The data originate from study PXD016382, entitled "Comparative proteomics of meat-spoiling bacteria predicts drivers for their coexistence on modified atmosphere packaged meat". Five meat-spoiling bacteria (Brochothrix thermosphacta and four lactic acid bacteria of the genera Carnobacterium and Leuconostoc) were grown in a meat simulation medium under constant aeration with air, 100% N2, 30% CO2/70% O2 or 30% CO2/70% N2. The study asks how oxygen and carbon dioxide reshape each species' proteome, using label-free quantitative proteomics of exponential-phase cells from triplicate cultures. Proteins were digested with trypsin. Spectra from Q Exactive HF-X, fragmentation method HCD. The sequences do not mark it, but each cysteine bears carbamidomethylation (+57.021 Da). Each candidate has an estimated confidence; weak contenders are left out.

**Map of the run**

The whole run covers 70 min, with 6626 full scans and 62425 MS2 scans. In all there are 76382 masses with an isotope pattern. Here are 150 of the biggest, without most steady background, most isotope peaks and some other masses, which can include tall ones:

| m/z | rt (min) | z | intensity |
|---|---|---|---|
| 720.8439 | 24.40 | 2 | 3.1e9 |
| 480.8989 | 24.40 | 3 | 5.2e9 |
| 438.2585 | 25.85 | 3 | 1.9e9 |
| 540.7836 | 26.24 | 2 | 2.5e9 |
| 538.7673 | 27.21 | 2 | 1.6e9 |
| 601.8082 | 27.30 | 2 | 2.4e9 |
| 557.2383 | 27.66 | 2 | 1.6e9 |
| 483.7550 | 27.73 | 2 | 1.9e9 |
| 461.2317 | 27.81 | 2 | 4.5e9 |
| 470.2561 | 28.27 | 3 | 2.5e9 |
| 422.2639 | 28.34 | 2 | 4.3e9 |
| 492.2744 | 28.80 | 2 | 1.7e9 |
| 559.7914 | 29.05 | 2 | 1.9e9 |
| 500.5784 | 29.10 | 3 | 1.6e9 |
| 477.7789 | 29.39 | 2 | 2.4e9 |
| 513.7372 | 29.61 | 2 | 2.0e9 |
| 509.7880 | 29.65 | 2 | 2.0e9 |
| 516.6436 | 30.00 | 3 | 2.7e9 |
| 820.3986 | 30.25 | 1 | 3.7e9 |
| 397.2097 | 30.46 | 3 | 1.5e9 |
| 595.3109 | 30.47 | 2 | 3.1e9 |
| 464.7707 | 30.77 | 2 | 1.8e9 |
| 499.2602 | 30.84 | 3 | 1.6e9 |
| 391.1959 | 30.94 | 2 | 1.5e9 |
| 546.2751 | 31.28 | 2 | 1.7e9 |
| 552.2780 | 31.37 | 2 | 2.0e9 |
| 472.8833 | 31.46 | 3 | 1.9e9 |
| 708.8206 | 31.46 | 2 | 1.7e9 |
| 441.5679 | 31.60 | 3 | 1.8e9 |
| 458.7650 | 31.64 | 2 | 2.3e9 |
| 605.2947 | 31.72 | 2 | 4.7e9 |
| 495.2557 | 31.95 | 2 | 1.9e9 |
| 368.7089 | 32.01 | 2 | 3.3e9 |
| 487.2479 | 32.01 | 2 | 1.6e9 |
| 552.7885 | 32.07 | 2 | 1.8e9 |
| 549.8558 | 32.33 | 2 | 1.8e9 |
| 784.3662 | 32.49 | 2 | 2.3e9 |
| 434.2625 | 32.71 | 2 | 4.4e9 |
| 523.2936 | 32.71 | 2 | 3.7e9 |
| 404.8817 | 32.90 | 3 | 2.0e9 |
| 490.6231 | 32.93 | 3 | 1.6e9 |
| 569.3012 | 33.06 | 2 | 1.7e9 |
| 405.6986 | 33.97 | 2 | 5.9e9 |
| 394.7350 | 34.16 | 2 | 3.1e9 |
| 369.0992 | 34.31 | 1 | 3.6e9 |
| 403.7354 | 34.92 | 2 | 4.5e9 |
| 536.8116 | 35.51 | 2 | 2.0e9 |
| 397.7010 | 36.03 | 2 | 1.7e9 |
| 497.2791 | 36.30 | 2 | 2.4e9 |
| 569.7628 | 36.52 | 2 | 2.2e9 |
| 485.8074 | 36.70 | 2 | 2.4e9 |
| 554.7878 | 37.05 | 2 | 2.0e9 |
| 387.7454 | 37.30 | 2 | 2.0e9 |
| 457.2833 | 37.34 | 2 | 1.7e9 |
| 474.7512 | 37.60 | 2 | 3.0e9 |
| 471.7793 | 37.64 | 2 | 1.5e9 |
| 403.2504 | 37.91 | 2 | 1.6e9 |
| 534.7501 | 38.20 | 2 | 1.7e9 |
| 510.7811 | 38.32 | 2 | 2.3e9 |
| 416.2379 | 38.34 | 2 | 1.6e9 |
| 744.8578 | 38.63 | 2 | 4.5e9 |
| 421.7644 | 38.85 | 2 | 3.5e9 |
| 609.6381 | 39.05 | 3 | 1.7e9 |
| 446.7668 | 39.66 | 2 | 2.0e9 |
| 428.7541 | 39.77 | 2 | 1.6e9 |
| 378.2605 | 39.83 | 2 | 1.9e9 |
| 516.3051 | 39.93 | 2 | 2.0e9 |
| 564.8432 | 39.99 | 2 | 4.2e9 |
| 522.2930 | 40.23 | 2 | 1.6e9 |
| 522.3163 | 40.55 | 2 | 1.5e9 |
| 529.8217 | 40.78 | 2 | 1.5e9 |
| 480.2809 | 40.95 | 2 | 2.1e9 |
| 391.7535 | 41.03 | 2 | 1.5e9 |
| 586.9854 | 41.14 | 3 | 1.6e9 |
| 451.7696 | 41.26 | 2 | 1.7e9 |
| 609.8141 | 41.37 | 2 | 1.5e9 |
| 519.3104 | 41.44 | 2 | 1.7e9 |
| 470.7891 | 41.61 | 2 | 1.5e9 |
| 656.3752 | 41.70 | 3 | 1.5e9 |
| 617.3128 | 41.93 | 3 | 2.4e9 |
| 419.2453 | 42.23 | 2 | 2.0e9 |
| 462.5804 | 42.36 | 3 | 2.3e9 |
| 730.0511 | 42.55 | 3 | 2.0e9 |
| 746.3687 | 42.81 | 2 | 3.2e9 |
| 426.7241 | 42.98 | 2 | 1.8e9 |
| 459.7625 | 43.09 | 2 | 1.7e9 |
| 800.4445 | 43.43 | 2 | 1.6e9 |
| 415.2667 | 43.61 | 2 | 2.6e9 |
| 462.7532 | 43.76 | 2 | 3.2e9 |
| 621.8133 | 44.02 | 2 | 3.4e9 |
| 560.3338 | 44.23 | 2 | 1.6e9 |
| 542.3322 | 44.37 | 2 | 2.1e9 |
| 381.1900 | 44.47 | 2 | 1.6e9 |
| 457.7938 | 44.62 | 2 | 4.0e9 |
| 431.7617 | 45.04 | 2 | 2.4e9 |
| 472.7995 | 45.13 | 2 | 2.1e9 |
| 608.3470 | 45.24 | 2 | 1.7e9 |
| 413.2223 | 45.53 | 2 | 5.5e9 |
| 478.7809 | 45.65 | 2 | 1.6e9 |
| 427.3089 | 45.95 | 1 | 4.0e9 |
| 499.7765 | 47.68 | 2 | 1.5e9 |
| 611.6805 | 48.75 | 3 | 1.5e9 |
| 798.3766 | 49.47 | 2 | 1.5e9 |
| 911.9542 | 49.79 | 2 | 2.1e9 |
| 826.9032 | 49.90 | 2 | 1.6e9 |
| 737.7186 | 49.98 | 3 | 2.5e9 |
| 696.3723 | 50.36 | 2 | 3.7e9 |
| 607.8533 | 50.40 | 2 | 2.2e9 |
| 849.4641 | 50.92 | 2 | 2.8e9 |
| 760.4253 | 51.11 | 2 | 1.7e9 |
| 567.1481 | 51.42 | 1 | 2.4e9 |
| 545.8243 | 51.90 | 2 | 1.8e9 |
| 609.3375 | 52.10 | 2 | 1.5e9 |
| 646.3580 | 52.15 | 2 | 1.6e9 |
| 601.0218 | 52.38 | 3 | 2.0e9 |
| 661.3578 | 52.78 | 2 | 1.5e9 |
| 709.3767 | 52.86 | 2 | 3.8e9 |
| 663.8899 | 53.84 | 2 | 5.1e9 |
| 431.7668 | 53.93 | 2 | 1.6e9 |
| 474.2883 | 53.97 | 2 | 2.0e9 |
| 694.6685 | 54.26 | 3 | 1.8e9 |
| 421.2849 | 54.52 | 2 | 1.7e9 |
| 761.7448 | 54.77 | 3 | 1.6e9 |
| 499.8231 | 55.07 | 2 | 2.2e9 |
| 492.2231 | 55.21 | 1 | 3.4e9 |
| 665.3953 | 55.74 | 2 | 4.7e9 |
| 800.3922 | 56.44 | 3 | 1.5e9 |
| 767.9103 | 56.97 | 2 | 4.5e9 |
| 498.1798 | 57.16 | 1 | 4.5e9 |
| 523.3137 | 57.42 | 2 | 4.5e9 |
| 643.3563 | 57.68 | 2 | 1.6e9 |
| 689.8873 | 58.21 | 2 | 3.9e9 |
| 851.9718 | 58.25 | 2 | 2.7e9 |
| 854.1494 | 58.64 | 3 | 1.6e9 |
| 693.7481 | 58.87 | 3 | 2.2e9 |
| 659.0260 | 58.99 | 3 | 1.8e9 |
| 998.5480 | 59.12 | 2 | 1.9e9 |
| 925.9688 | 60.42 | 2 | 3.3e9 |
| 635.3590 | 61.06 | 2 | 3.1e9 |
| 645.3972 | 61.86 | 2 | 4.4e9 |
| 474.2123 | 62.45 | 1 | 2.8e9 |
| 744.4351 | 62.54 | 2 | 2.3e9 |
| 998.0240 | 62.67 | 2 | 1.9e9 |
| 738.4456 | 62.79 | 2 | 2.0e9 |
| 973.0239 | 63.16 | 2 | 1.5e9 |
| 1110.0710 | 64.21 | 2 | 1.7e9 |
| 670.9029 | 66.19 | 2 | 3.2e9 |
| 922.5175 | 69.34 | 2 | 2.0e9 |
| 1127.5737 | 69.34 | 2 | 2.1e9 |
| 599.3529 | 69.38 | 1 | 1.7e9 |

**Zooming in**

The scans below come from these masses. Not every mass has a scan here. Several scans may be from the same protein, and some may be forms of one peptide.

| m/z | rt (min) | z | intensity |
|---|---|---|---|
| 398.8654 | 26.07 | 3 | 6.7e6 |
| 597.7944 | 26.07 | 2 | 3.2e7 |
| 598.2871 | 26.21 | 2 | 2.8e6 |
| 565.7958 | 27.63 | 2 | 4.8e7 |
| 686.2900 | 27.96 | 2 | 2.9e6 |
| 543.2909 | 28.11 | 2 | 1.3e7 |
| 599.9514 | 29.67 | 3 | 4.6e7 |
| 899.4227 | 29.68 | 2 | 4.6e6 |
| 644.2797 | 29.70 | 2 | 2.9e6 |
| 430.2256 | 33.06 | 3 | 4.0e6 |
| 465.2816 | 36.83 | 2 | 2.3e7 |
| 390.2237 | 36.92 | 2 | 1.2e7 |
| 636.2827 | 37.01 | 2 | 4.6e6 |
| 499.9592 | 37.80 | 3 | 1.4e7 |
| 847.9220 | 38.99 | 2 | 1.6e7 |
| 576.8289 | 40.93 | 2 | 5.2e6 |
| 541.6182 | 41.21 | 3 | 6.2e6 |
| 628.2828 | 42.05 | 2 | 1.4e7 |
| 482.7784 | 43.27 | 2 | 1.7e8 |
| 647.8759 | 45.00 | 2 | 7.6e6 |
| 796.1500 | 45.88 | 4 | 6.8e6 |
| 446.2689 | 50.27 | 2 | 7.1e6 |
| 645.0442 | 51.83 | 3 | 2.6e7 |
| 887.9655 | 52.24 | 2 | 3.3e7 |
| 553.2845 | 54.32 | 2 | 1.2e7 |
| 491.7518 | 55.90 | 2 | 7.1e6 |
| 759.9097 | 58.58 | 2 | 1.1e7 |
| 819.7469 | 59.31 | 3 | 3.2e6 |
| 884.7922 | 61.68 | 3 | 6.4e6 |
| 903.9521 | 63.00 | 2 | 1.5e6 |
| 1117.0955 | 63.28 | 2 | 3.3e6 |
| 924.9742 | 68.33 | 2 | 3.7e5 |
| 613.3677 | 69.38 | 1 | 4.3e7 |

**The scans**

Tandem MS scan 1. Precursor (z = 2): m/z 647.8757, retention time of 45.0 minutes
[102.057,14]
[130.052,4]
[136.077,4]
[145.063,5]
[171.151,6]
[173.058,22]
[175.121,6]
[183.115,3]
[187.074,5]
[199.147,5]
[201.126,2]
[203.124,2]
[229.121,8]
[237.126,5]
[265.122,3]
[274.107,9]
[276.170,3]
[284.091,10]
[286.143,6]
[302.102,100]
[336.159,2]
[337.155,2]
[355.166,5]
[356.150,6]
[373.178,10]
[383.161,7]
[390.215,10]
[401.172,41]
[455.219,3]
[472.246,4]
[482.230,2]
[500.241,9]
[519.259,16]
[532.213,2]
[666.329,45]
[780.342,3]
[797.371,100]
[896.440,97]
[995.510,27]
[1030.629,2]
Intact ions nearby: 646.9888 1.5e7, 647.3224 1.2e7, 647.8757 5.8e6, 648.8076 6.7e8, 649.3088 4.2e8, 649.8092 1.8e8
Top hit: no confident match

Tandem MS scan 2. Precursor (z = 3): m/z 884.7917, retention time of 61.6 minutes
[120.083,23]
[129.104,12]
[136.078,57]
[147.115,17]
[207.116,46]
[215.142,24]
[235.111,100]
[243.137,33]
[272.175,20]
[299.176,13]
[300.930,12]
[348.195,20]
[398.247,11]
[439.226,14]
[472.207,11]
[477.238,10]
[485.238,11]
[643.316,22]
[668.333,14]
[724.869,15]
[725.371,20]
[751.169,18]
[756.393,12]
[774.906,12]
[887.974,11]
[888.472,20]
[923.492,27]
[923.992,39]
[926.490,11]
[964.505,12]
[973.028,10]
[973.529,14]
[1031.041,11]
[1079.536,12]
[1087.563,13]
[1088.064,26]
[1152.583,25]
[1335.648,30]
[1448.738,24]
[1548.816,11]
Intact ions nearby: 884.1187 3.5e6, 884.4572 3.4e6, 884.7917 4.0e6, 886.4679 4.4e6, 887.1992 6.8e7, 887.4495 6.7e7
Top hit: YAIENDVANLVLGAQDHAIGFYEK picked at isotope +2
Match confidence: 0.95
Marked peaks: 120.083 -> immonium F; 129.104 -> y_1-H2O; 136.078 -> immonium Y; 147.115 -> y_1; 207.116 -> a_2; 215.142 -> internal-IE-CO; 235.111 -> b_2; 243.137 -> internal-IE; 299.176 -> internal-ANL; 348.195 -> b_3; 398.247 -> internal-VANL; 439.226 -> y_3; 472.207 -> internal-IEND; 477.238 -> b_4; 643.316 -> y_5; 668.333 -> y_12 2+; 724.869 -> y_13 2+; 725.371 -> y_13 2+ 13C; 756.393 -> y_6; 887.974 -> y_16 2+; 888.472 -> y_16 2+ 13C; 923.492 -> y_17 2+; 923.992 -> y_17 2+ 13C; 964.505 -> y_8; 973.028 -> y_18 2+; 973.529 -> y_18 2+ 13C; 1079.536 -> y_9; 1087.563 -> y_20 2+; 1088.064 -> y_20 2+ 13C; 1335.648 -> y_12; 1448.738 -> y_13

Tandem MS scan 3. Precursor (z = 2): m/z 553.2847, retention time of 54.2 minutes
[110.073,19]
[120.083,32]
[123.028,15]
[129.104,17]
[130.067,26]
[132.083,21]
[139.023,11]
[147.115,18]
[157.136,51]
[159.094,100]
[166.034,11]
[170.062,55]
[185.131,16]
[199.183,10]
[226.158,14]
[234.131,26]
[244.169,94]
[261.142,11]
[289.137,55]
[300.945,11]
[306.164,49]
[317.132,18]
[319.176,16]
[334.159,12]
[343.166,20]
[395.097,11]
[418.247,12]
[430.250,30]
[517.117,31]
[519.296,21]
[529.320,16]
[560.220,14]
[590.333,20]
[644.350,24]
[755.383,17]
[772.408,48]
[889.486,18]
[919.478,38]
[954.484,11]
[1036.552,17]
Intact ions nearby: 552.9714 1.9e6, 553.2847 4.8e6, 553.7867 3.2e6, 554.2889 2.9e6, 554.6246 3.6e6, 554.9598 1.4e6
Top hit: WFQDVWPK
Match confidence: 0.99
Marked peaks: 120.083 -> immonium F; 129.104 -> y_1-H2O; 147.115 -> y_1; 159.094 -> immonium W; 226.158 -> y_2-H2O; 244.169 -> y_2; 306.164 -> a_2; 334.159 -> b_2; 343.166 -> internal-QDV; 430.250 -> y_3; 529.320 -> y_4; 560.220 -> b_4-NH3; 644.350 -> y_5; 755.383 -> y_6-NH3; 772.408 -> y_6; 919.478 -> y_7
Likely also present: ALADLHFGEIATVSGR, charge 3, m/z 552.97; its peaks: 185.131 -> b_2; 319.176 -> y_3; 418.247 -> y_4; 519.296 -> y_5; 590.333 -> y_6; 889.486 -> y_9; 954.484 -> b_9; 1036.552 -> y_10

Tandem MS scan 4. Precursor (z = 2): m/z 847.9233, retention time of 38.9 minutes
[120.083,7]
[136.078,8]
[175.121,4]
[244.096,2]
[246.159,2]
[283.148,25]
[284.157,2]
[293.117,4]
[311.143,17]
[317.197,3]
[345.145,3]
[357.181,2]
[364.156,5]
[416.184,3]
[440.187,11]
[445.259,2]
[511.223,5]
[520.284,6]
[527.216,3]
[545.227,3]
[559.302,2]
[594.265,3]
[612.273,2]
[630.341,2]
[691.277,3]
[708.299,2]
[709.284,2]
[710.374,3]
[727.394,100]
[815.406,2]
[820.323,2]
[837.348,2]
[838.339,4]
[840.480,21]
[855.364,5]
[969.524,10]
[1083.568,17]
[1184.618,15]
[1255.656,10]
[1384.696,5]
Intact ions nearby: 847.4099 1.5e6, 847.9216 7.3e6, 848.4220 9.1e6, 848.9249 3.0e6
Top hit: FYEATNEIPANQAAR
Match confidence: 0.99
Marked peaks: 120.083 -> immonium F; 136.078 -> immonium Y; 175.121 -> y_1; 244.096 -> internal-NE; 246.159 -> y_2; 283.148 -> a_2; 293.117 -> internal-YE; 311.143 -> b_2; 317.197 -> y_3; 345.145 -> internal-TNE; 357.181 -> internal-NEI; 364.156 -> internal-YEA; 416.184 -> internal-EATN; 440.187 -> b_3; 445.259 -> y_4; 511.223 -> b_4; 559.302 -> y_5; 594.265 -> b_5-H2O; 612.273 -> b_5; 630.341 -> y_6; 710.374 -> y_7-NH3; 727.394 -> y_7; 837.348 -> b_7-H2O; 838.339 -> b_7-NH3; 840.480 -> y_8; 855.364 -> b_7; 969.524 -> y_9; 1083.568 -> y_10; 1184.618 -> y_11; 1255.656 -> y_12; 1384.696 -> y_13

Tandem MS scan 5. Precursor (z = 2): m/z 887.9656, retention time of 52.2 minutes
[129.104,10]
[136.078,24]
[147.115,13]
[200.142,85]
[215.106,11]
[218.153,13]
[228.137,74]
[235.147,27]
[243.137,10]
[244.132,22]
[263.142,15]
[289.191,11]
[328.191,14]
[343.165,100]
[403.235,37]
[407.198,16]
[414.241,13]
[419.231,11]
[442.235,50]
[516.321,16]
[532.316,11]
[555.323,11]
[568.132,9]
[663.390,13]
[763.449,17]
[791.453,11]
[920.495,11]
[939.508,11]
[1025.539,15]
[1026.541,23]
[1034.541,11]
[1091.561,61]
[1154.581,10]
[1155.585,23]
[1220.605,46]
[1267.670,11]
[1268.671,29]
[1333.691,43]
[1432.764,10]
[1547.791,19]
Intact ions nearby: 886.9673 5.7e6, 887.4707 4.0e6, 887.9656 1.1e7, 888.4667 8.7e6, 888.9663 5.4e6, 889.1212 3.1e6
Top hit: none found

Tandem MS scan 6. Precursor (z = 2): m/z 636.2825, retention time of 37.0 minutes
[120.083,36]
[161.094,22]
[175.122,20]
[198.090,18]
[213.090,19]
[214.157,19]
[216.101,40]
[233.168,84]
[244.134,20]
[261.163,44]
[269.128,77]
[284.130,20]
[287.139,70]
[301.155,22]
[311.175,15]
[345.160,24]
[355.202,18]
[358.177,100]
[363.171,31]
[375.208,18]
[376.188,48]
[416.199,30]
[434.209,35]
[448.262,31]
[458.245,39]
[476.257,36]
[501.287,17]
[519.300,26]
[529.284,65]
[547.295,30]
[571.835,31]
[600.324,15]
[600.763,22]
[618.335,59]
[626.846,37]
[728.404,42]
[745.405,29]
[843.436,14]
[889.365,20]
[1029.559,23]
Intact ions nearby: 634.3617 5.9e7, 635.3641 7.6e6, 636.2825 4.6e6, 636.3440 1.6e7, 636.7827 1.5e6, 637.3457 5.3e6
Top hit: APDVM[Oxidation]MSAYDR
Match confidence: 0.55
Close rivals: APDVMM[Oxidation]SAYDR, 0.30
Marked peaks for the first candidate: 175.122 -> y_1; 284.130 -> b_3; 600.763 -> y_10 2+; 889.365 -> y_7

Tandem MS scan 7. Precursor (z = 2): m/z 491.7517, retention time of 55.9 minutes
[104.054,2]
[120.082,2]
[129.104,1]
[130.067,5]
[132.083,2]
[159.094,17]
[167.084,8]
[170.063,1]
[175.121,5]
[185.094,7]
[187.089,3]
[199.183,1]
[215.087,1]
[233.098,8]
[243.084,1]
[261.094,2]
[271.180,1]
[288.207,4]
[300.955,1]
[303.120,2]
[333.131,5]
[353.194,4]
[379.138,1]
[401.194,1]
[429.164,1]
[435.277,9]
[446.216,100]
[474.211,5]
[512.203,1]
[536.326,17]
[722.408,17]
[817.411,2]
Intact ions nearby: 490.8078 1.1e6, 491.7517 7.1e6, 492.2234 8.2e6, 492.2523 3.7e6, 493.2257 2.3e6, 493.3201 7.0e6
Top hit: EMWTFLR
Match confidence: 0.99
Marked peaks: 104.054 -> immonium M; 120.082 -> immonium F; 159.094 -> immonium W; 175.121 -> y_1; 233.098 -> a_2; 243.084 -> b_2-H2O; 261.094 -> b_2; 271.180 -> y_2-NH3; 288.207 -> y_2; 353.194 -> y_5-NH3 2+; 429.164 -> b_3-H2O; 435.277 -> y_3; 536.326 -> y_4; 722.408 -> y_5

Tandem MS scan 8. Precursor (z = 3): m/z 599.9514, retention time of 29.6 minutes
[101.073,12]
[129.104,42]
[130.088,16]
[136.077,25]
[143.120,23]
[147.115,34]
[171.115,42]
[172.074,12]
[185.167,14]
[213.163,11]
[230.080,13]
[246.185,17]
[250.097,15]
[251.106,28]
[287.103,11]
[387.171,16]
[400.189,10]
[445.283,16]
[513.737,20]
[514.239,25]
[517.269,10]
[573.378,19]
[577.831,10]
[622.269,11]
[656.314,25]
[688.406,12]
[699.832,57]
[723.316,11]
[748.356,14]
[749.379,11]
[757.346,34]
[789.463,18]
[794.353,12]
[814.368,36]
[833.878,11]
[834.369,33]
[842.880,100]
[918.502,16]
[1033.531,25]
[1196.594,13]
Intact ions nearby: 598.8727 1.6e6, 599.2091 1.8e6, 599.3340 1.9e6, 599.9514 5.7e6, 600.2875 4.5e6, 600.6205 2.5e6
Top hit: LGNDSDYDETDKAQVK
Match confidence: 0.99
Marked peaks: 101.073 -> immonium Q; 129.104 -> y_1-H2O; 130.088 -> y_1-NH3; 136.077 -> immonium Y; 143.120 -> a_2; 147.115 -> y_1; 171.115 -> b_2; 172.074 -> internal-GN; 230.080 -> internal-ND; 246.185 -> y_2; 287.103 -> internal-GND; 400.189 -> b_4; 445.283 -> y_4; 517.269 -> y_9 2+; 573.378 -> y_5; 656.314 -> y_11 2+; 688.406 -> y_6; 699.832 -> y_12 2+; 757.346 -> y_13 2+; 789.463 -> y_7; 814.368 -> y_14 2+; 833.878 -> y_15-H2O 2+; 834.369 -> y_15-NH3 2+; 842.880 -> y_15 2+; 918.502 -> y_8; 1033.531 -> y_9; 1196.594 -> y_10

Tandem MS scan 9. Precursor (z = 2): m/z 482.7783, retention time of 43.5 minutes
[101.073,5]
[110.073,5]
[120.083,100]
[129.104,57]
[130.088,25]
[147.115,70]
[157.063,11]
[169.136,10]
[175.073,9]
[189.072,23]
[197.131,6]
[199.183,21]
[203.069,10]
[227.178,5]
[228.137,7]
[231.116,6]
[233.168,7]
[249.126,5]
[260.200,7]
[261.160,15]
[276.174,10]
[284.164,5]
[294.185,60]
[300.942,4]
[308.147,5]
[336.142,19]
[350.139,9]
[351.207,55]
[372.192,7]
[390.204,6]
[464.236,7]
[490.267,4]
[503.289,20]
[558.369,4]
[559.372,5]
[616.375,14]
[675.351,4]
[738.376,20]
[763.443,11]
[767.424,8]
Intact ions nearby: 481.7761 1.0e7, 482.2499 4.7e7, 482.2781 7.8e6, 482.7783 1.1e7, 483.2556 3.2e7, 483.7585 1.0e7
Top hit: LIAEDYIK
Match confidence: 0.90
Marked peaks: 130.088 -> y_1-NH3; 147.115 -> y_1; 199.183 -> a_2; 227.178 -> b_2; 260.200 -> y_2; 738.376 -> y_6

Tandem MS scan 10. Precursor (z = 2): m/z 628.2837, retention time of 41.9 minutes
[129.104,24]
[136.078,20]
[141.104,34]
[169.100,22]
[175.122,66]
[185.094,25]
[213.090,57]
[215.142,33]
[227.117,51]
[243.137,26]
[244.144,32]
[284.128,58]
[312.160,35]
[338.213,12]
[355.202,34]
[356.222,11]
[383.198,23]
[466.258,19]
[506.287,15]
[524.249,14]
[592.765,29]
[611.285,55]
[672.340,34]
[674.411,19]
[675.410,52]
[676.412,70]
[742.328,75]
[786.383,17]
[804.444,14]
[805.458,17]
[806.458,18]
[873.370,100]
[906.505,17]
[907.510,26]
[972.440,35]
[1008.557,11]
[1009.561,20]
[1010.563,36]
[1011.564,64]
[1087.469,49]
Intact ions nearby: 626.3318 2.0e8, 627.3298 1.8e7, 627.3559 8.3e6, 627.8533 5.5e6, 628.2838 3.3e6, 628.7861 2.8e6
Top hit: APDVMMSAYDR
Match confidence: 0.99
Marked peaks: 136.078 -> immonium Y; 141.104 -> a_2; 169.100 -> b_2; 175.122 -> y_1; 185.094 -> internal-PD-CO; 213.090 -> internal-PD; 284.128 -> b_3; 312.160 -> internal-PDV; 355.202 -> a_4; 383.198 -> b_4; 524.249 -> y_4; 592.765 -> y_10 2+; 611.285 -> y_5; 742.328 -> y_6; 873.370 -> y_7; 972.440 -> y_8; 1087.469 -> y_9

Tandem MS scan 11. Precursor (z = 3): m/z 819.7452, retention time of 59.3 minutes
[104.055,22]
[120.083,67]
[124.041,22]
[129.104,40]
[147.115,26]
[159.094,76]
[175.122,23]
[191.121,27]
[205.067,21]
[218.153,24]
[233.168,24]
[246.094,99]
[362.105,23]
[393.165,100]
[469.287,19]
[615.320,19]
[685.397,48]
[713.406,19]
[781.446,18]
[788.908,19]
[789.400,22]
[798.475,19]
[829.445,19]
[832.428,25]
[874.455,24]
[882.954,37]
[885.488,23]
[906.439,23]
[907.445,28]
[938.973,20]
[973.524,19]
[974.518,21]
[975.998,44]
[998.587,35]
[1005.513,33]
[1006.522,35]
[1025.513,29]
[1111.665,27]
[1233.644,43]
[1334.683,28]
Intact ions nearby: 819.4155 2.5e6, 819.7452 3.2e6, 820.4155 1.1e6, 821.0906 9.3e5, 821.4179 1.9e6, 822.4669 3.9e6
Top hit: MNFIWTTDLTSTTYHDALAVR picked at isotope +1
Match confidence: 0.90
Marked peaks: 104.055 -> immonium M; 120.083 -> immonium F; 159.094 -> immonium W; 175.122 -> y_1; 246.094 -> b_2; 393.165 -> b_3; 781.446 -> y_7; 832.428 -> y_15 2+; 882.954 -> y_16 2+; 975.998 -> y_17 2+; 1233.644 -> y_11; 1334.683 -> y_12

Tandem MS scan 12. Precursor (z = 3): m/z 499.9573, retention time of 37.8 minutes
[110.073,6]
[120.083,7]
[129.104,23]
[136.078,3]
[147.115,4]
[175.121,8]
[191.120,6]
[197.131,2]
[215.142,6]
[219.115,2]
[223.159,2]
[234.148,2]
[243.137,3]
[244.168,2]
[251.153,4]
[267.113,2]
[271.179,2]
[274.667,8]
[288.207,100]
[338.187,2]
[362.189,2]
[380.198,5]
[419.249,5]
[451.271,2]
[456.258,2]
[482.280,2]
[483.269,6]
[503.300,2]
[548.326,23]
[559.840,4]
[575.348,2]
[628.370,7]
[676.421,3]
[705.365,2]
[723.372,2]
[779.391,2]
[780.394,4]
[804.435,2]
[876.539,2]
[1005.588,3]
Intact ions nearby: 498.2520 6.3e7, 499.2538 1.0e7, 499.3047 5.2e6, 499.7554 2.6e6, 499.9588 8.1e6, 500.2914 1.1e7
Top hit: LEHLETVKPLYR
Match confidence: 0.99
Marked peaks: 110.073 -> immonium H; 136.078 -> immonium Y; 175.121 -> y_1; 215.142 -> a_2; 243.137 -> b_2; 274.667 -> y_4 2+; 338.187 -> y_2; 362.189 -> b_6 2+; 380.198 -> b_3; 419.249 -> y_10 3+; 451.271 -> y_3; 503.300 -> y_8 2+; 548.326 -> y_4; 559.840 -> y_9 2+; 628.370 -> y_10 2+; 676.421 -> y_5; 705.365 -> b_6-H2O; 723.372 -> b_6; 804.435 -> b_7-H2O; 876.539 -> y_7; 1005.588 -> y_8

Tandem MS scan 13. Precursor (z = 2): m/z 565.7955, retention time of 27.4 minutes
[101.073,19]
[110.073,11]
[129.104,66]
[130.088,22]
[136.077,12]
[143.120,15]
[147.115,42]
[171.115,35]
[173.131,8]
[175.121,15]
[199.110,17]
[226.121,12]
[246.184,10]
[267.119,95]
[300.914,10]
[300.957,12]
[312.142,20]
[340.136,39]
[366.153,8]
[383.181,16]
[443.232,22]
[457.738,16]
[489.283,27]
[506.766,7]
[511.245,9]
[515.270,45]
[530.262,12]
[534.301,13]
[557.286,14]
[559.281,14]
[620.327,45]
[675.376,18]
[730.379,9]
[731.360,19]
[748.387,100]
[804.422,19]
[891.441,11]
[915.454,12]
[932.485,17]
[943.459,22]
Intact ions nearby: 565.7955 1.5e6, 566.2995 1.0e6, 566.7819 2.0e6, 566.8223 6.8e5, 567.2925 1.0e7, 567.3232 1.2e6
Top hit: TPQETADAAVK
Match confidence: 0.99
Marked peaks: 101.073 -> immonium Q; 129.104 -> y_1-H2O; 130.088 -> y_1-NH3; 147.115 -> y_1; 171.115 -> a_2; 199.110 -> b_2; 246.184 -> y_2; 457.738 -> y_9-H2O 2+; 515.270 -> y_10 2+; 557.286 -> precursor-NH3 2+; 675.376 -> y_7; 804.422 -> y_8; 915.454 -> y_9-NH3; 932.485 -> y_9

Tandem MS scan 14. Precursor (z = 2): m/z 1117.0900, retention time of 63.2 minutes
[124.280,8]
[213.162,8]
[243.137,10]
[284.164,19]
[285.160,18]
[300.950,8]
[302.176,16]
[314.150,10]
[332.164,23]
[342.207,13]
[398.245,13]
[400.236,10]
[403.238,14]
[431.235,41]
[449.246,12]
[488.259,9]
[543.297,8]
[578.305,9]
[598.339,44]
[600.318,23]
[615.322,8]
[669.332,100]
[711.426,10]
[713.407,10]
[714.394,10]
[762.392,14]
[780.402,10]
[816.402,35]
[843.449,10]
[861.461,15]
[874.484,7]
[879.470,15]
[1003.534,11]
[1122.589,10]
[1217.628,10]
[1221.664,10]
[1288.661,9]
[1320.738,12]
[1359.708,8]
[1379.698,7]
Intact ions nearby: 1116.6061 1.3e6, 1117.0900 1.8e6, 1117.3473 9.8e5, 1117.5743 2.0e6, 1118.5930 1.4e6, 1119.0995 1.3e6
Top hit: GINLVVEEGDFYALLGPNGAGK
Match confidence: 0.90
Marked peaks: 285.160 -> b_3; 398.245 -> b_4; 543.297 -> y_6; 600.318 -> y_7; 713.407 -> y_8

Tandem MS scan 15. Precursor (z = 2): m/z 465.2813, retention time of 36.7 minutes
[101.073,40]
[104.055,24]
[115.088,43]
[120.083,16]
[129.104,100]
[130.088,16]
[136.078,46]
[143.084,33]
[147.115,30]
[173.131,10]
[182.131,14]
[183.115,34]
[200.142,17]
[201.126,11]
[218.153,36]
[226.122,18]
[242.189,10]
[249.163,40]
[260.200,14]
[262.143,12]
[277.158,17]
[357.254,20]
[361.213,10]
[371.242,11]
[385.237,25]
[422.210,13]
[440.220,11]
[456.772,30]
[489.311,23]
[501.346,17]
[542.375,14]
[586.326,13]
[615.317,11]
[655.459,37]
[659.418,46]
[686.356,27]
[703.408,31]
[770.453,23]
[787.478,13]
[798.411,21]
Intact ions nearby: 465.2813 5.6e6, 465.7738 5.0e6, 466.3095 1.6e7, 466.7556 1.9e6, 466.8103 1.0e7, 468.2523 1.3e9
Top hit: not identified

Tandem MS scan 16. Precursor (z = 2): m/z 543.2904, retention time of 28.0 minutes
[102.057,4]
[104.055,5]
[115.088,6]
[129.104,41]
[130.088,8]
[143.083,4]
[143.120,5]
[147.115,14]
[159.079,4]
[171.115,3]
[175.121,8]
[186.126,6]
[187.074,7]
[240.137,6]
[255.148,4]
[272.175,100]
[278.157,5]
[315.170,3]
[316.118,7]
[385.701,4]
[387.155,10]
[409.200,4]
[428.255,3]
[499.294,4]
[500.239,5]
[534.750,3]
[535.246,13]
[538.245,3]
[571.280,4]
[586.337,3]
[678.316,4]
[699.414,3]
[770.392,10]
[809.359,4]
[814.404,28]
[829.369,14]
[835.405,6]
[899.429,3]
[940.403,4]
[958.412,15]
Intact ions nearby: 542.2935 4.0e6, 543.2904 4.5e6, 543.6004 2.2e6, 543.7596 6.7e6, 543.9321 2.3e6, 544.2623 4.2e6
Top hit: DAEALAKDPR
Match confidence: 0.99
Marked peaks: 102.057 -> immonium E; 159.079 -> a_2; 175.121 -> y_1; 187.074 -> b_2; 255.148 -> y_2-NH3; 272.175 -> y_2; 315.170 -> internal-AKD; 316.118 -> b_3; 387.155 -> b_4; 428.255 -> internal-LAKD; 500.239 -> b_5; 571.280 -> b_6; 586.337 -> y_5; 814.404 -> b_8

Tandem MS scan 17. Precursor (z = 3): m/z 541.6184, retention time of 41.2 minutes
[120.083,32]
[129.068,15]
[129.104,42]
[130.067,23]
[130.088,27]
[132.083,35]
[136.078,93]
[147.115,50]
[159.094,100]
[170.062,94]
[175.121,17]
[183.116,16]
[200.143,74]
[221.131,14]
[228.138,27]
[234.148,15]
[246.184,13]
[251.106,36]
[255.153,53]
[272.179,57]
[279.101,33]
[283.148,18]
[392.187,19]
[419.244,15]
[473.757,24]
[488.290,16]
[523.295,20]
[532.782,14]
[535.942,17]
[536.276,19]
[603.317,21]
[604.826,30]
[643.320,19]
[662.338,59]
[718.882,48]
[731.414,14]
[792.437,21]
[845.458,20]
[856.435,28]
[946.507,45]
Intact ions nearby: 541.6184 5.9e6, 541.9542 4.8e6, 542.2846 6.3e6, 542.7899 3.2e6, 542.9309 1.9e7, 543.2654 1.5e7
Top hit: WLDYVTNKDNQVK
Match confidence: 0.99
Marked peaks: 129.104 -> y_1-H2O; 130.088 -> y_1-NH3; 136.078 -> immonium Y; 147.115 -> y_1; 159.094 -> immonium W; 200.143 -> internal-QV-CO; 228.138 -> internal-QV; 246.184 -> y_2; 251.106 -> internal-DY-CO; 272.179 -> a_2; 279.101 -> internal-DY; 392.187 -> internal-LDY; 473.757 -> y_8 2+; 488.290 -> y_4; 523.295 -> y_9 2+; 535.942 -> precursor-NH3 3+; 536.276 -> precursor-NH3 3+ 13C; 603.317 -> y_5; 604.826 -> y_10 2+; 662.338 -> y_11 2+; 718.882 -> y_12 2+; 731.414 -> y_6; 845.458 -> y_7; 946.507 -> y_8

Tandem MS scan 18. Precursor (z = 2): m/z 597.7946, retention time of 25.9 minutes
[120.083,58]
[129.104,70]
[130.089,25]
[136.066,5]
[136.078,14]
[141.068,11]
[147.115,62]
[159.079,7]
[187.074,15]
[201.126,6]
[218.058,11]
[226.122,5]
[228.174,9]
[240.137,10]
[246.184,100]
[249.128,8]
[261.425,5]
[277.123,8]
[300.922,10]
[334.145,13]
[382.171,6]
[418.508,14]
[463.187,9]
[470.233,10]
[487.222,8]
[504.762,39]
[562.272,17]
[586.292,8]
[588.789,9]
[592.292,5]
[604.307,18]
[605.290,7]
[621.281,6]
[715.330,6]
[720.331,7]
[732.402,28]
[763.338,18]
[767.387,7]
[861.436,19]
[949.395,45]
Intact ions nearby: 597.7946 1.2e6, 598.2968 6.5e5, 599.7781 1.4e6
Top hit: ADFEKENDVK
Match confidence: 0.99
Marked peaks: 120.083 -> immonium F; 129.104 -> y_1-H2O; 130.089 -> y_1-NH3; 147.115 -> y_1; 159.079 -> a_2; 187.074 -> b_2; 228.174 -> y_2-H2O; 246.184 -> y_2; 249.128 -> internal-FE-CO; 277.123 -> internal-FE; 334.145 -> b_3; 463.187 -> b_4; 487.222 -> internal-KEND; 504.762 -> y_8 2+; 562.272 -> y_9 2+; 586.292 -> y_5-H2O; 588.789 -> precursor-H2O 2+; 604.307 -> y_5; 720.331 -> b_6; 732.402 -> y_6; 861.436 -> y_7; 949.395 -> b_8

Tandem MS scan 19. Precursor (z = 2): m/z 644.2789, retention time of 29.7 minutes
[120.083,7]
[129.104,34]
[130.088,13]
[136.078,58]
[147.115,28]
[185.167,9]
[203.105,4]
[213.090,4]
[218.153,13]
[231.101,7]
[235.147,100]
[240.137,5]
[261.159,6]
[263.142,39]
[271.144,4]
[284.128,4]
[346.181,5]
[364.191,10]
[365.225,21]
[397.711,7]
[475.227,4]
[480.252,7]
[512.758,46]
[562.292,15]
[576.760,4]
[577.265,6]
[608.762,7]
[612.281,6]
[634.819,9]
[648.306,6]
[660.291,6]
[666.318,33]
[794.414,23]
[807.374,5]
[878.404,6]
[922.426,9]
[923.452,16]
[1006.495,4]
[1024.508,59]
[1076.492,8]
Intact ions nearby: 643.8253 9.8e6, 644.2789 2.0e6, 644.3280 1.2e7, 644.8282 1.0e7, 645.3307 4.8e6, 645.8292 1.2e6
Top hit: APDVM[Oxidation]M[Oxidation]SAYDR
Match confidence: 0.60
Close rivals: something unlisted, 0.40
Marked peaks: 136.078 -> immonium Y; 284.128 -> b_3; 608.762 -> y_10 2+

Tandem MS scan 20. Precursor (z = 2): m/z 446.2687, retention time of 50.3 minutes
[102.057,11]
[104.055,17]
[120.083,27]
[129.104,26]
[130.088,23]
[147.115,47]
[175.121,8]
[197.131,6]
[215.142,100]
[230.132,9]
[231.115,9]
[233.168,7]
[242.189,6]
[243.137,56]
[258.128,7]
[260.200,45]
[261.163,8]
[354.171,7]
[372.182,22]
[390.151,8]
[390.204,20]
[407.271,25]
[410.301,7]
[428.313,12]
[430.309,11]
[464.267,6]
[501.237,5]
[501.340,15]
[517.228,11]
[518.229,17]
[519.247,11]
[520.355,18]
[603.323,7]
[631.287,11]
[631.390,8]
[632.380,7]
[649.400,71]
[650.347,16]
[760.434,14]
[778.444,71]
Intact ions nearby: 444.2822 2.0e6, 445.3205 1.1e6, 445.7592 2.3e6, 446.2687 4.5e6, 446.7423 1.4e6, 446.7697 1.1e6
Top hit: LEELFLK
Match confidence: 0.99
Marked peaks: 102.057 -> immonium E; 120.083 -> immonium F; 129.104 -> y_1-H2O; 130.088 -> y_1-NH3; 147.115 -> y_1; 215.142 -> a_2; 233.168 -> internal-LF-CO; 242.189 -> y_2-H2O; 243.137 -> b_2; 260.200 -> y_2; 261.163 -> internal-LF; 354.171 -> b_3-H2O; 372.182 -> b_3; 407.271 -> y_3; 520.355 -> y_4; 631.390 -> y_5-H2O; 632.380 -> y_5-NH3; 649.400 -> y_5; 760.434 -> y_6-H2O; 778.444 -> y_6

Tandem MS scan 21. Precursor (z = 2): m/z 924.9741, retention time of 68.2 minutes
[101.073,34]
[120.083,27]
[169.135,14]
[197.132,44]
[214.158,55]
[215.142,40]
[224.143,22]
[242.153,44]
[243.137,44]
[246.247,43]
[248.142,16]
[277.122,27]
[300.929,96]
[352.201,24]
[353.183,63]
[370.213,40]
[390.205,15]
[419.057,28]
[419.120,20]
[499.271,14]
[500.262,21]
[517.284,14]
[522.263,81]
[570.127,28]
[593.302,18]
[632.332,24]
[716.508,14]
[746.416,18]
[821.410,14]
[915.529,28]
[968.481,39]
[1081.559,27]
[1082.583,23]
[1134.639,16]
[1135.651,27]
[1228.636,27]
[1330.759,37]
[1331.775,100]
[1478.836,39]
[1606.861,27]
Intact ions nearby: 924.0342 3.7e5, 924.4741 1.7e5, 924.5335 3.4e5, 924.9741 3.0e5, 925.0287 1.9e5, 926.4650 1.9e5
Top hit: LEFETFIFDLAPYDK picked at isotope +1
Match confidence: 0.99
Marked peaks: 120.083 -> immonium F; 215.142 -> a_2; 243.137 -> b_2; 390.205 -> b_3; 522.263 -> y_4; 593.302 -> y_5; 821.410 -> y_7; 968.481 -> y_8; 1081.559 -> y_9; 1228.636 -> y_10

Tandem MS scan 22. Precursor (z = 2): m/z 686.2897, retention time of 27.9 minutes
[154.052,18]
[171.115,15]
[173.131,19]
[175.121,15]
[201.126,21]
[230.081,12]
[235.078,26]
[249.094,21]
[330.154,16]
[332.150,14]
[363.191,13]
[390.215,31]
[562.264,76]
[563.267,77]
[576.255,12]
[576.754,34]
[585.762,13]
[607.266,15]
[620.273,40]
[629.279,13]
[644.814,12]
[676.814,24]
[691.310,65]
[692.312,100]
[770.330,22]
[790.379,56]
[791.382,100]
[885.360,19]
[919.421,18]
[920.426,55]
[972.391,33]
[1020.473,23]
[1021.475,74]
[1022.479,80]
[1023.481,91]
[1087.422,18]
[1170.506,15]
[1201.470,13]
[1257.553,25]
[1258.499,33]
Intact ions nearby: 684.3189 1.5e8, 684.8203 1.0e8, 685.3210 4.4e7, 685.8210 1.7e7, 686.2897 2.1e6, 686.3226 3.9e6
Relative to scan 8, the neutral mass is about 426.27 Da lighter. Shared peaks include scan 8's b_2. Shifted by that mass: scan 8's y_7 to 363.191 (y_3 here), y_9 to 607.266 (y_5 here), y_10 to 770.330 (y_6 here).
Top hit: LGNDSDYDETDK
Match confidence: 0.90
Marked peaks: 171.115 -> b_2; 363.191 -> y_3; 607.266 -> y_5; 770.330 -> y_6; 885.360 -> y_7; 972.391 -> y_8; 1087.422 -> y_9; 1201.470 -> y_10; 1258.499 -> y_11

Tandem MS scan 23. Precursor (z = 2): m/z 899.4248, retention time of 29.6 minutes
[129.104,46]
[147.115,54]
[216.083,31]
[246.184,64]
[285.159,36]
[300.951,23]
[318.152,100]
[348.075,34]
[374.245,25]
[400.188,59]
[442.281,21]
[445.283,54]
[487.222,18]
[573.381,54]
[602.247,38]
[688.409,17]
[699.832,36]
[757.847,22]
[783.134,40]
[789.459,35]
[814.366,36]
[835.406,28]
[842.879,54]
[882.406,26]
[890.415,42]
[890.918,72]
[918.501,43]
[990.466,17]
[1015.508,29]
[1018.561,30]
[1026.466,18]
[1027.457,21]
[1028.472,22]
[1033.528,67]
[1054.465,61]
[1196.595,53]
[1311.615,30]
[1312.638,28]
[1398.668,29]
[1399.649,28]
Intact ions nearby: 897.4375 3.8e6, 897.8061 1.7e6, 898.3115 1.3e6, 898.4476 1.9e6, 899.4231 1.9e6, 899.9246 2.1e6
The same neutral mass as scan 8, at another charge and at about the same time. The peaks in common include scan 8's y_6, y_7, y_8, y_9, y_10, y_12 2+, y_14 2+ and y_15 2+.
Top hit: LGNDSDYDETDKAQVK
Match confidence: 0.99
Marked peaks: 129.104 -> y_1-H2O; 147.115 -> y_1; 246.184 -> y_2; 285.159 -> b_3; 374.245 -> y_3; 400.188 -> b_4; 445.283 -> y_4; 487.222 -> b_5; 573.381 -> y_5; 602.247 -> b_6; 688.409 -> y_6; 699.832 -> y_12 2+; 789.459 -> y_7; 814.366 -> y_14 2+; 842.879 -> y_15 2+; 890.415 -> precursor-H2O 2+; 890.918 -> precursor-H2O 2+ 13C; 918.501 -> y_8; 1033.528 -> y_9; 1196.595 -> y_10; 1311.615 -> y_11; 1398.668 -> y_12

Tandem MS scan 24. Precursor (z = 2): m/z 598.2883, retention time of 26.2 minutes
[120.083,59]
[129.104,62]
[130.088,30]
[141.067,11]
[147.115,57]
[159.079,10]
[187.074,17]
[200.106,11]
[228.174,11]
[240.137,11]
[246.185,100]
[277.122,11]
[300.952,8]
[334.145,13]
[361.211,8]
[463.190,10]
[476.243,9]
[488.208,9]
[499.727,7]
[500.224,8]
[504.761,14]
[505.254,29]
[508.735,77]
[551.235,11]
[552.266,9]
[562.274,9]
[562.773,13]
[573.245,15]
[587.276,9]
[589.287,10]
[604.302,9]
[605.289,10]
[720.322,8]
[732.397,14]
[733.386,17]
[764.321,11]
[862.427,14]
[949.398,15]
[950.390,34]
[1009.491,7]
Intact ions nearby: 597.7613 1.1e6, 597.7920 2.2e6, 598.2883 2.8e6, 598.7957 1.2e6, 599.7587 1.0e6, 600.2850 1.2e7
Against scan 18, this peptide measures about 0.99 Da heavier. Recurring here: that scan's b_2, b_3, b_4, b_6, y_1 and y_2. Moved by the same mass, divided by the ion's charge: scan 18's b_8 to 950.390, y_5 to 605.289, y_6 to 733.386, y_7 to 862.427, y_8 2+ to 505.254.
Top hit: ADFEKEN[Deamidated]DVK
Match confidence: 0.99
Marked peaks: 120.083 -> immonium F; 129.104 -> y_1-H2O; 130.088 -> y_1-NH3; 147.115 -> y_1; 159.079 -> a_2; 187.074 -> b_2; 228.174 -> y_2-H2O; 246.185 -> y_2; 277.122 -> internal-FE; 334.145 -> b_3; 361.211 -> y_3; 463.190 -> b_4; 476.243 -> y_4; 488.208 -> internal-KEN[Deamidated]D; 505.254 -> y_8 2+; 562.773 -> y_9 2+; 587.276 -> y_5-H2O; 589.287 -> precursor-H2O 2+; 605.289 -> y_5; 720.322 -> b_6; 733.386 -> y_6; 862.427 -> y_7; 950.390 -> b_8; 1009.491 -> y_8

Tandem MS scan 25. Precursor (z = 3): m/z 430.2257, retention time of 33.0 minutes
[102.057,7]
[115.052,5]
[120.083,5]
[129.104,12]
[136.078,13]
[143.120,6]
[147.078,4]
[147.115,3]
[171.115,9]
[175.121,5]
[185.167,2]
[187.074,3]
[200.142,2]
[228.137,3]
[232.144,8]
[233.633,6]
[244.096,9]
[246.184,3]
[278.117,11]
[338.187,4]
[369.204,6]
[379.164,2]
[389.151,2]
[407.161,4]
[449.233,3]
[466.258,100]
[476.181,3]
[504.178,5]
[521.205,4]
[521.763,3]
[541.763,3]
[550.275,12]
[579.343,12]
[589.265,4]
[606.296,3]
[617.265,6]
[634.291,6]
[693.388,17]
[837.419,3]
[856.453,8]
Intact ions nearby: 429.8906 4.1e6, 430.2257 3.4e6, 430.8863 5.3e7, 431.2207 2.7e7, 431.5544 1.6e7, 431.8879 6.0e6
Top hit: no confident match

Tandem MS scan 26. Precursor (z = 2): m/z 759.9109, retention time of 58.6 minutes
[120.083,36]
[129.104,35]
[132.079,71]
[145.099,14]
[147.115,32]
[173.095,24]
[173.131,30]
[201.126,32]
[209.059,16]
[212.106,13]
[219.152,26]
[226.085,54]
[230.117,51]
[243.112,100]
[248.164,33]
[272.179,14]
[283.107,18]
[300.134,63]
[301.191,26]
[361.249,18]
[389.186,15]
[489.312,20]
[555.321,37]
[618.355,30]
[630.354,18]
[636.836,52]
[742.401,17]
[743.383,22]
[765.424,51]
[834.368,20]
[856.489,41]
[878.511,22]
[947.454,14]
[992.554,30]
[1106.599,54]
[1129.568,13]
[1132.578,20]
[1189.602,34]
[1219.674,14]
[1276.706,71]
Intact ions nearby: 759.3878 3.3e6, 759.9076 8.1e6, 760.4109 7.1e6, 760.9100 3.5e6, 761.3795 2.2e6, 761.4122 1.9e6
Top hit: NQGLNNLFEQLTK
Match confidence: 0.99
Marked peaks: 120.083 -> immonium F; 129.104 -> y_1-H2O; 147.115 -> y_1; 226.085 -> b_2-NH3; 243.112 -> b_2; 248.164 -> y_2; 283.107 -> b_3-NH3; 300.134 -> b_3; 361.249 -> y_3; 489.312 -> y_4; 618.355 -> y_5; 765.424 -> y_6; 878.511 -> y_7; 992.554 -> y_8; 1106.599 -> y_9; 1219.674 -> y_10; 1276.706 -> y_11

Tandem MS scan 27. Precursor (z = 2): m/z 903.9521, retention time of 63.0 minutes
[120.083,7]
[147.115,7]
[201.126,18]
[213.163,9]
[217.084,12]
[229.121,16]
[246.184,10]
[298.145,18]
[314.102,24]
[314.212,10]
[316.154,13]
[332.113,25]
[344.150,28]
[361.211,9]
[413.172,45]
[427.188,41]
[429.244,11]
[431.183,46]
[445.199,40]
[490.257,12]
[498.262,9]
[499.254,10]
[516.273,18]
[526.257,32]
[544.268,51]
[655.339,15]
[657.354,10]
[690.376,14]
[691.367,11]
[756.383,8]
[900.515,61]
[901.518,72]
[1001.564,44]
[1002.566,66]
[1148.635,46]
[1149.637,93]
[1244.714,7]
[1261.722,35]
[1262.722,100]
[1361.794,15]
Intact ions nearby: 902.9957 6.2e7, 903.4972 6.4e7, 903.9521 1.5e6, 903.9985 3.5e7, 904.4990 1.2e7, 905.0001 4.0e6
Top hit: DMFDQLEALSLDGPAGK
Match confidence: 0.75
Close rivals: LSVGLEDIDDLM[Oxidation]EDVK, 0.10; something unlisted, 0.15
Marked peaks for the first candidate: 120.083 -> immonium F; 147.115 -> y_1; 429.244 -> y_5; 526.257 -> y_6-H2O; 544.268 -> y_6; 657.354 -> y_7

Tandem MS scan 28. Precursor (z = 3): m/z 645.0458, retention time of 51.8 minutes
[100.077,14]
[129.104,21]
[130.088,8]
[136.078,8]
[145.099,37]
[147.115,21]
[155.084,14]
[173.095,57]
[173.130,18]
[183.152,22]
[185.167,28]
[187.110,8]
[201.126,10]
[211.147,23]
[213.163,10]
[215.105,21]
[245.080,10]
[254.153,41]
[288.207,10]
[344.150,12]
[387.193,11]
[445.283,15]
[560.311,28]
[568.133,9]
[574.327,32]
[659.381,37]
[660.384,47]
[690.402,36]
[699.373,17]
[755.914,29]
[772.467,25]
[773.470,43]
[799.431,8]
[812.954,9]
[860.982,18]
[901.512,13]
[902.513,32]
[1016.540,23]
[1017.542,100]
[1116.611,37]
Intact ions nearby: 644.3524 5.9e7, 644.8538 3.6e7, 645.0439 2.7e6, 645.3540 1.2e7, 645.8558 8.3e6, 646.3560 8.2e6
Top hit: LVPLINSYQSKPGTFLR
Match confidence: 0.90
Marked peaks: 136.078 -> immonium Y; 185.167 -> a_2; 213.163 -> b_2; 288.207 -> y_2; 574.327 -> y_15 3+; 690.402 -> y_6; 699.373 -> y_12 2+; 755.914 -> y_13 2+; 860.982 -> y_15 2+; 901.512 -> y_16-H2O 2+
Likely also present: ATVDELVDNAIK, charge 2, m/z 644.35; its peaks: 147.115 -> y_1; 173.095 -> b_2; 387.193 -> b_4; 445.283 -> y_4; 560.311 -> y_5; 659.381 -> y_6; 772.467 -> y_7; 1016.540 -> y_9

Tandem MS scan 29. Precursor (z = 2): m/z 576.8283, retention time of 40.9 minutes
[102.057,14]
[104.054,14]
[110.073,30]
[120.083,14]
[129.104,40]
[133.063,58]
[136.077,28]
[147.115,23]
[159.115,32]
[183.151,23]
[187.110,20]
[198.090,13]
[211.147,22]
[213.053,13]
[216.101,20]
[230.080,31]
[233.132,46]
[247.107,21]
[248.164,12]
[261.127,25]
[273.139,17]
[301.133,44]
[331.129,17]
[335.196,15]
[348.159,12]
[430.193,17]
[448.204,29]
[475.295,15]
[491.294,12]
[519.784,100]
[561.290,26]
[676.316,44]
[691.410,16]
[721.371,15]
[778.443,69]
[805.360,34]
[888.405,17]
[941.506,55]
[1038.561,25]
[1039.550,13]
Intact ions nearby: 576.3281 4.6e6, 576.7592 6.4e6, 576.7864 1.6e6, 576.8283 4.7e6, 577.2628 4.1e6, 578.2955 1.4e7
Top hit: IPYSSLGVSTK picked at isotope +1
Match confidence: 0.99
Marked peaks: 129.104 -> y_1-H2O; 136.077 -> immonium Y; 147.115 -> y_1; 183.151 -> a_2; 211.147 -> b_2; 248.164 -> y_2; 335.196 -> y_3; 348.159 -> internal-PYS; 491.294 -> y_5; 519.784 -> y_10 2+; 691.410 -> y_7; 778.443 -> y_8; 941.506 -> y_9; 1038.561 -> y_10

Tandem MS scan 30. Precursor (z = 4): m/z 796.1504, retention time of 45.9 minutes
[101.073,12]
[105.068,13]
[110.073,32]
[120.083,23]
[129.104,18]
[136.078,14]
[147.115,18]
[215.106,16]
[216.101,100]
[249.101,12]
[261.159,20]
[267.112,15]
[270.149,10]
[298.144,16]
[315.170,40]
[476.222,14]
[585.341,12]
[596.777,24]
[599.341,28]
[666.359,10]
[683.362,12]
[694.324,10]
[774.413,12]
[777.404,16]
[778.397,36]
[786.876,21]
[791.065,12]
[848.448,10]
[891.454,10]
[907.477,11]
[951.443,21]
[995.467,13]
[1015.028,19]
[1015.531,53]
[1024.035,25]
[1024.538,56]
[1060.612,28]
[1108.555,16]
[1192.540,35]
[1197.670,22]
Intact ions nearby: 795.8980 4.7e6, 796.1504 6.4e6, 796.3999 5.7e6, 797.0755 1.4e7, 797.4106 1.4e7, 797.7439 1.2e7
Top hit: no reliable match

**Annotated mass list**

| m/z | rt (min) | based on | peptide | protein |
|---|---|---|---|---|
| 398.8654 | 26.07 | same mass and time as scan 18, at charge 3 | ADFEKENDVK | Maltodextrin-binding protein (A0AAW9JVF5) |
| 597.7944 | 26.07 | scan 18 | ADFEKENDVK | Maltodextrin-binding protein (A0AAW9JVF5) |
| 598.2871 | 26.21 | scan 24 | ADFEKEN[Deamidated]DVK | Maltodextrin-binding protein (A0AAW9JVF5) |
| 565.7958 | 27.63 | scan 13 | TPQETADAAVK | Maltodextrin-binding protein (A0AAW9JVF5) |
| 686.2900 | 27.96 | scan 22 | LGNDSDYDETDK | Maltodextrin-binding protein (A0AAW9JVF5) |
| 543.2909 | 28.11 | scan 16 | DAEALAKDPR | Maltodextrin-binding protein (A0AAW9JVF5) |
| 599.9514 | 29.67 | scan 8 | LGNDSDYDETDKAQVK | Maltodextrin-binding protein (A0AAW9JVF5) |
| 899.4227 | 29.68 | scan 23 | LGNDSDYDETDKAQVK | Maltodextrin-binding protein (A0AAW9JVF5) |
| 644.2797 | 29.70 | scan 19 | APDVM[Oxidation]M[Oxidation]SAYDR (uncertain) | Maltodextrin-binding protein (A0AAW9JVF5), if the peptide is right |
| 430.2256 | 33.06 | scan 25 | unlabelled | - |
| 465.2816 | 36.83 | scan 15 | unlabelled | - |
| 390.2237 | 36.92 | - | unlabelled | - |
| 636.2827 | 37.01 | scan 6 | APDVM[Oxidation]MSAYDR (site uncertain) | Maltodextrin-binding protein (A0AAW9JVF5) |
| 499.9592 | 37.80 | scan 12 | LEHLETVKPLYR | Quinol monooxygenase (A0AAW9JKY6) |
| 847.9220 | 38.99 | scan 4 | FYEATNEIPANQAAR | Maltodextrin-binding protein (A0AAW9JVF5) |
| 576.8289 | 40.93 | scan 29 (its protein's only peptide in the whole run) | IPYSSLGVSTK picked at isotope +1 | YehR family protein (A0AAW9K4Q0) (rests on one peptide) |
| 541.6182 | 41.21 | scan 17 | WLDYVTNKDNQVK | Maltodextrin-binding protein (A0AAW9JVF5) |
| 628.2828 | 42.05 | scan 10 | APDVMMSAYDR | Maltodextrin-binding protein (A0AAW9JVF5) |
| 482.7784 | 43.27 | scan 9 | LIAEDYIK | Quinol monooxygenase (A0AAW9JKY6) |
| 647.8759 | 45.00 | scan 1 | unlabelled | - |
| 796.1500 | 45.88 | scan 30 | unlabelled | - |
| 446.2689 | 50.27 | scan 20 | LEELFLK | ABC transporter ATP-binding protein (A0AAW9KBF9) |
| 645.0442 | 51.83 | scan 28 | LVPLINSYQSKPGTFLR | Quinol monooxygenase (A0AAW9JKY6) |
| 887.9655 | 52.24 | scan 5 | unlabelled | - |
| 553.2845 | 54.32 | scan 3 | WFQDVWPK | Maltodextrin-binding protein (A0AAW9JVF5) |
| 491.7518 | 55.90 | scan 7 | EMWTFLR | ABC transporter ATP-binding protein (A0AAW9KBF9) |
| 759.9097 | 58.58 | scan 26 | NQGLNNLFEQLTK | ABC transporter ATP-binding protein (A0AAW9KBF9) |
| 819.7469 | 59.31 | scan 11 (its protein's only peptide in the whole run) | MNFIWTTDLTSTTYHDALAVR picked at isotope +1 | GNAT family N-acetyltransferase (A0AAW9JPX6) (rests on one peptide) |
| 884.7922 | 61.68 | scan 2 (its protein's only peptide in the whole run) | YAIENDVANLVLGAQDHAIGFYEK picked at isotope +2 | GNAT family N-acetyltransferase (A0AAW9JPX6) (rests on one peptide) |
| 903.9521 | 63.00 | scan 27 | DMFDQLEALSLDGPAGK (uncertain) | Maltodextrin-binding protein (A0AAW9JVF5), if the peptide is right |
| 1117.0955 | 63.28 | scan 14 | GINLVVEEGDFYALLGPNGAGK | ABC transporter ATP-binding protein (A0AAW9KBF9) |
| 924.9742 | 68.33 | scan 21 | LEFETFIFDLAPYDK picked at isotope +1 | ABC transporter ATP-binding protein (A0AAW9KBF9) |
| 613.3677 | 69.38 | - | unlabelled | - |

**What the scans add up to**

- Scans 2 and 11: 2 peptides of GNAT family N-acetyltransferase (RAK27_07520, A0AAW9JPX6). These scans cover residues 1-21 and 96-119 of its 144 residues.
- Scans 3, 4, 6, 8, 10, 13, 16, 17, 18, 22, 23 and 24: 9 peptides of Maltodextrin-binding protein (RAK27_08035, A0AAW9JVF5). These scans cover residues 60-69, 93-103, 118-133, 166-175, 237-244, 323-350 and 400-410 of its 422 residues. Scans 19 and 27 may belong here too.
- Scans 7, 14, 20, 21 and 26: 5 peptides of ABC transporter ATP-binding protein (RAK27_17610, A0AAW9KBF9). These scans cover residues 23-44, 174-180, 227-241, 265-277 and 292-298 of its 305 residues.
- Scans 9, 12 and 28: 3 peptides of Quinol monooxygenase (RAK27_00880, A0AAW9JKY6). These scans cover residues 4-23 and 74-90 of its 96 residues.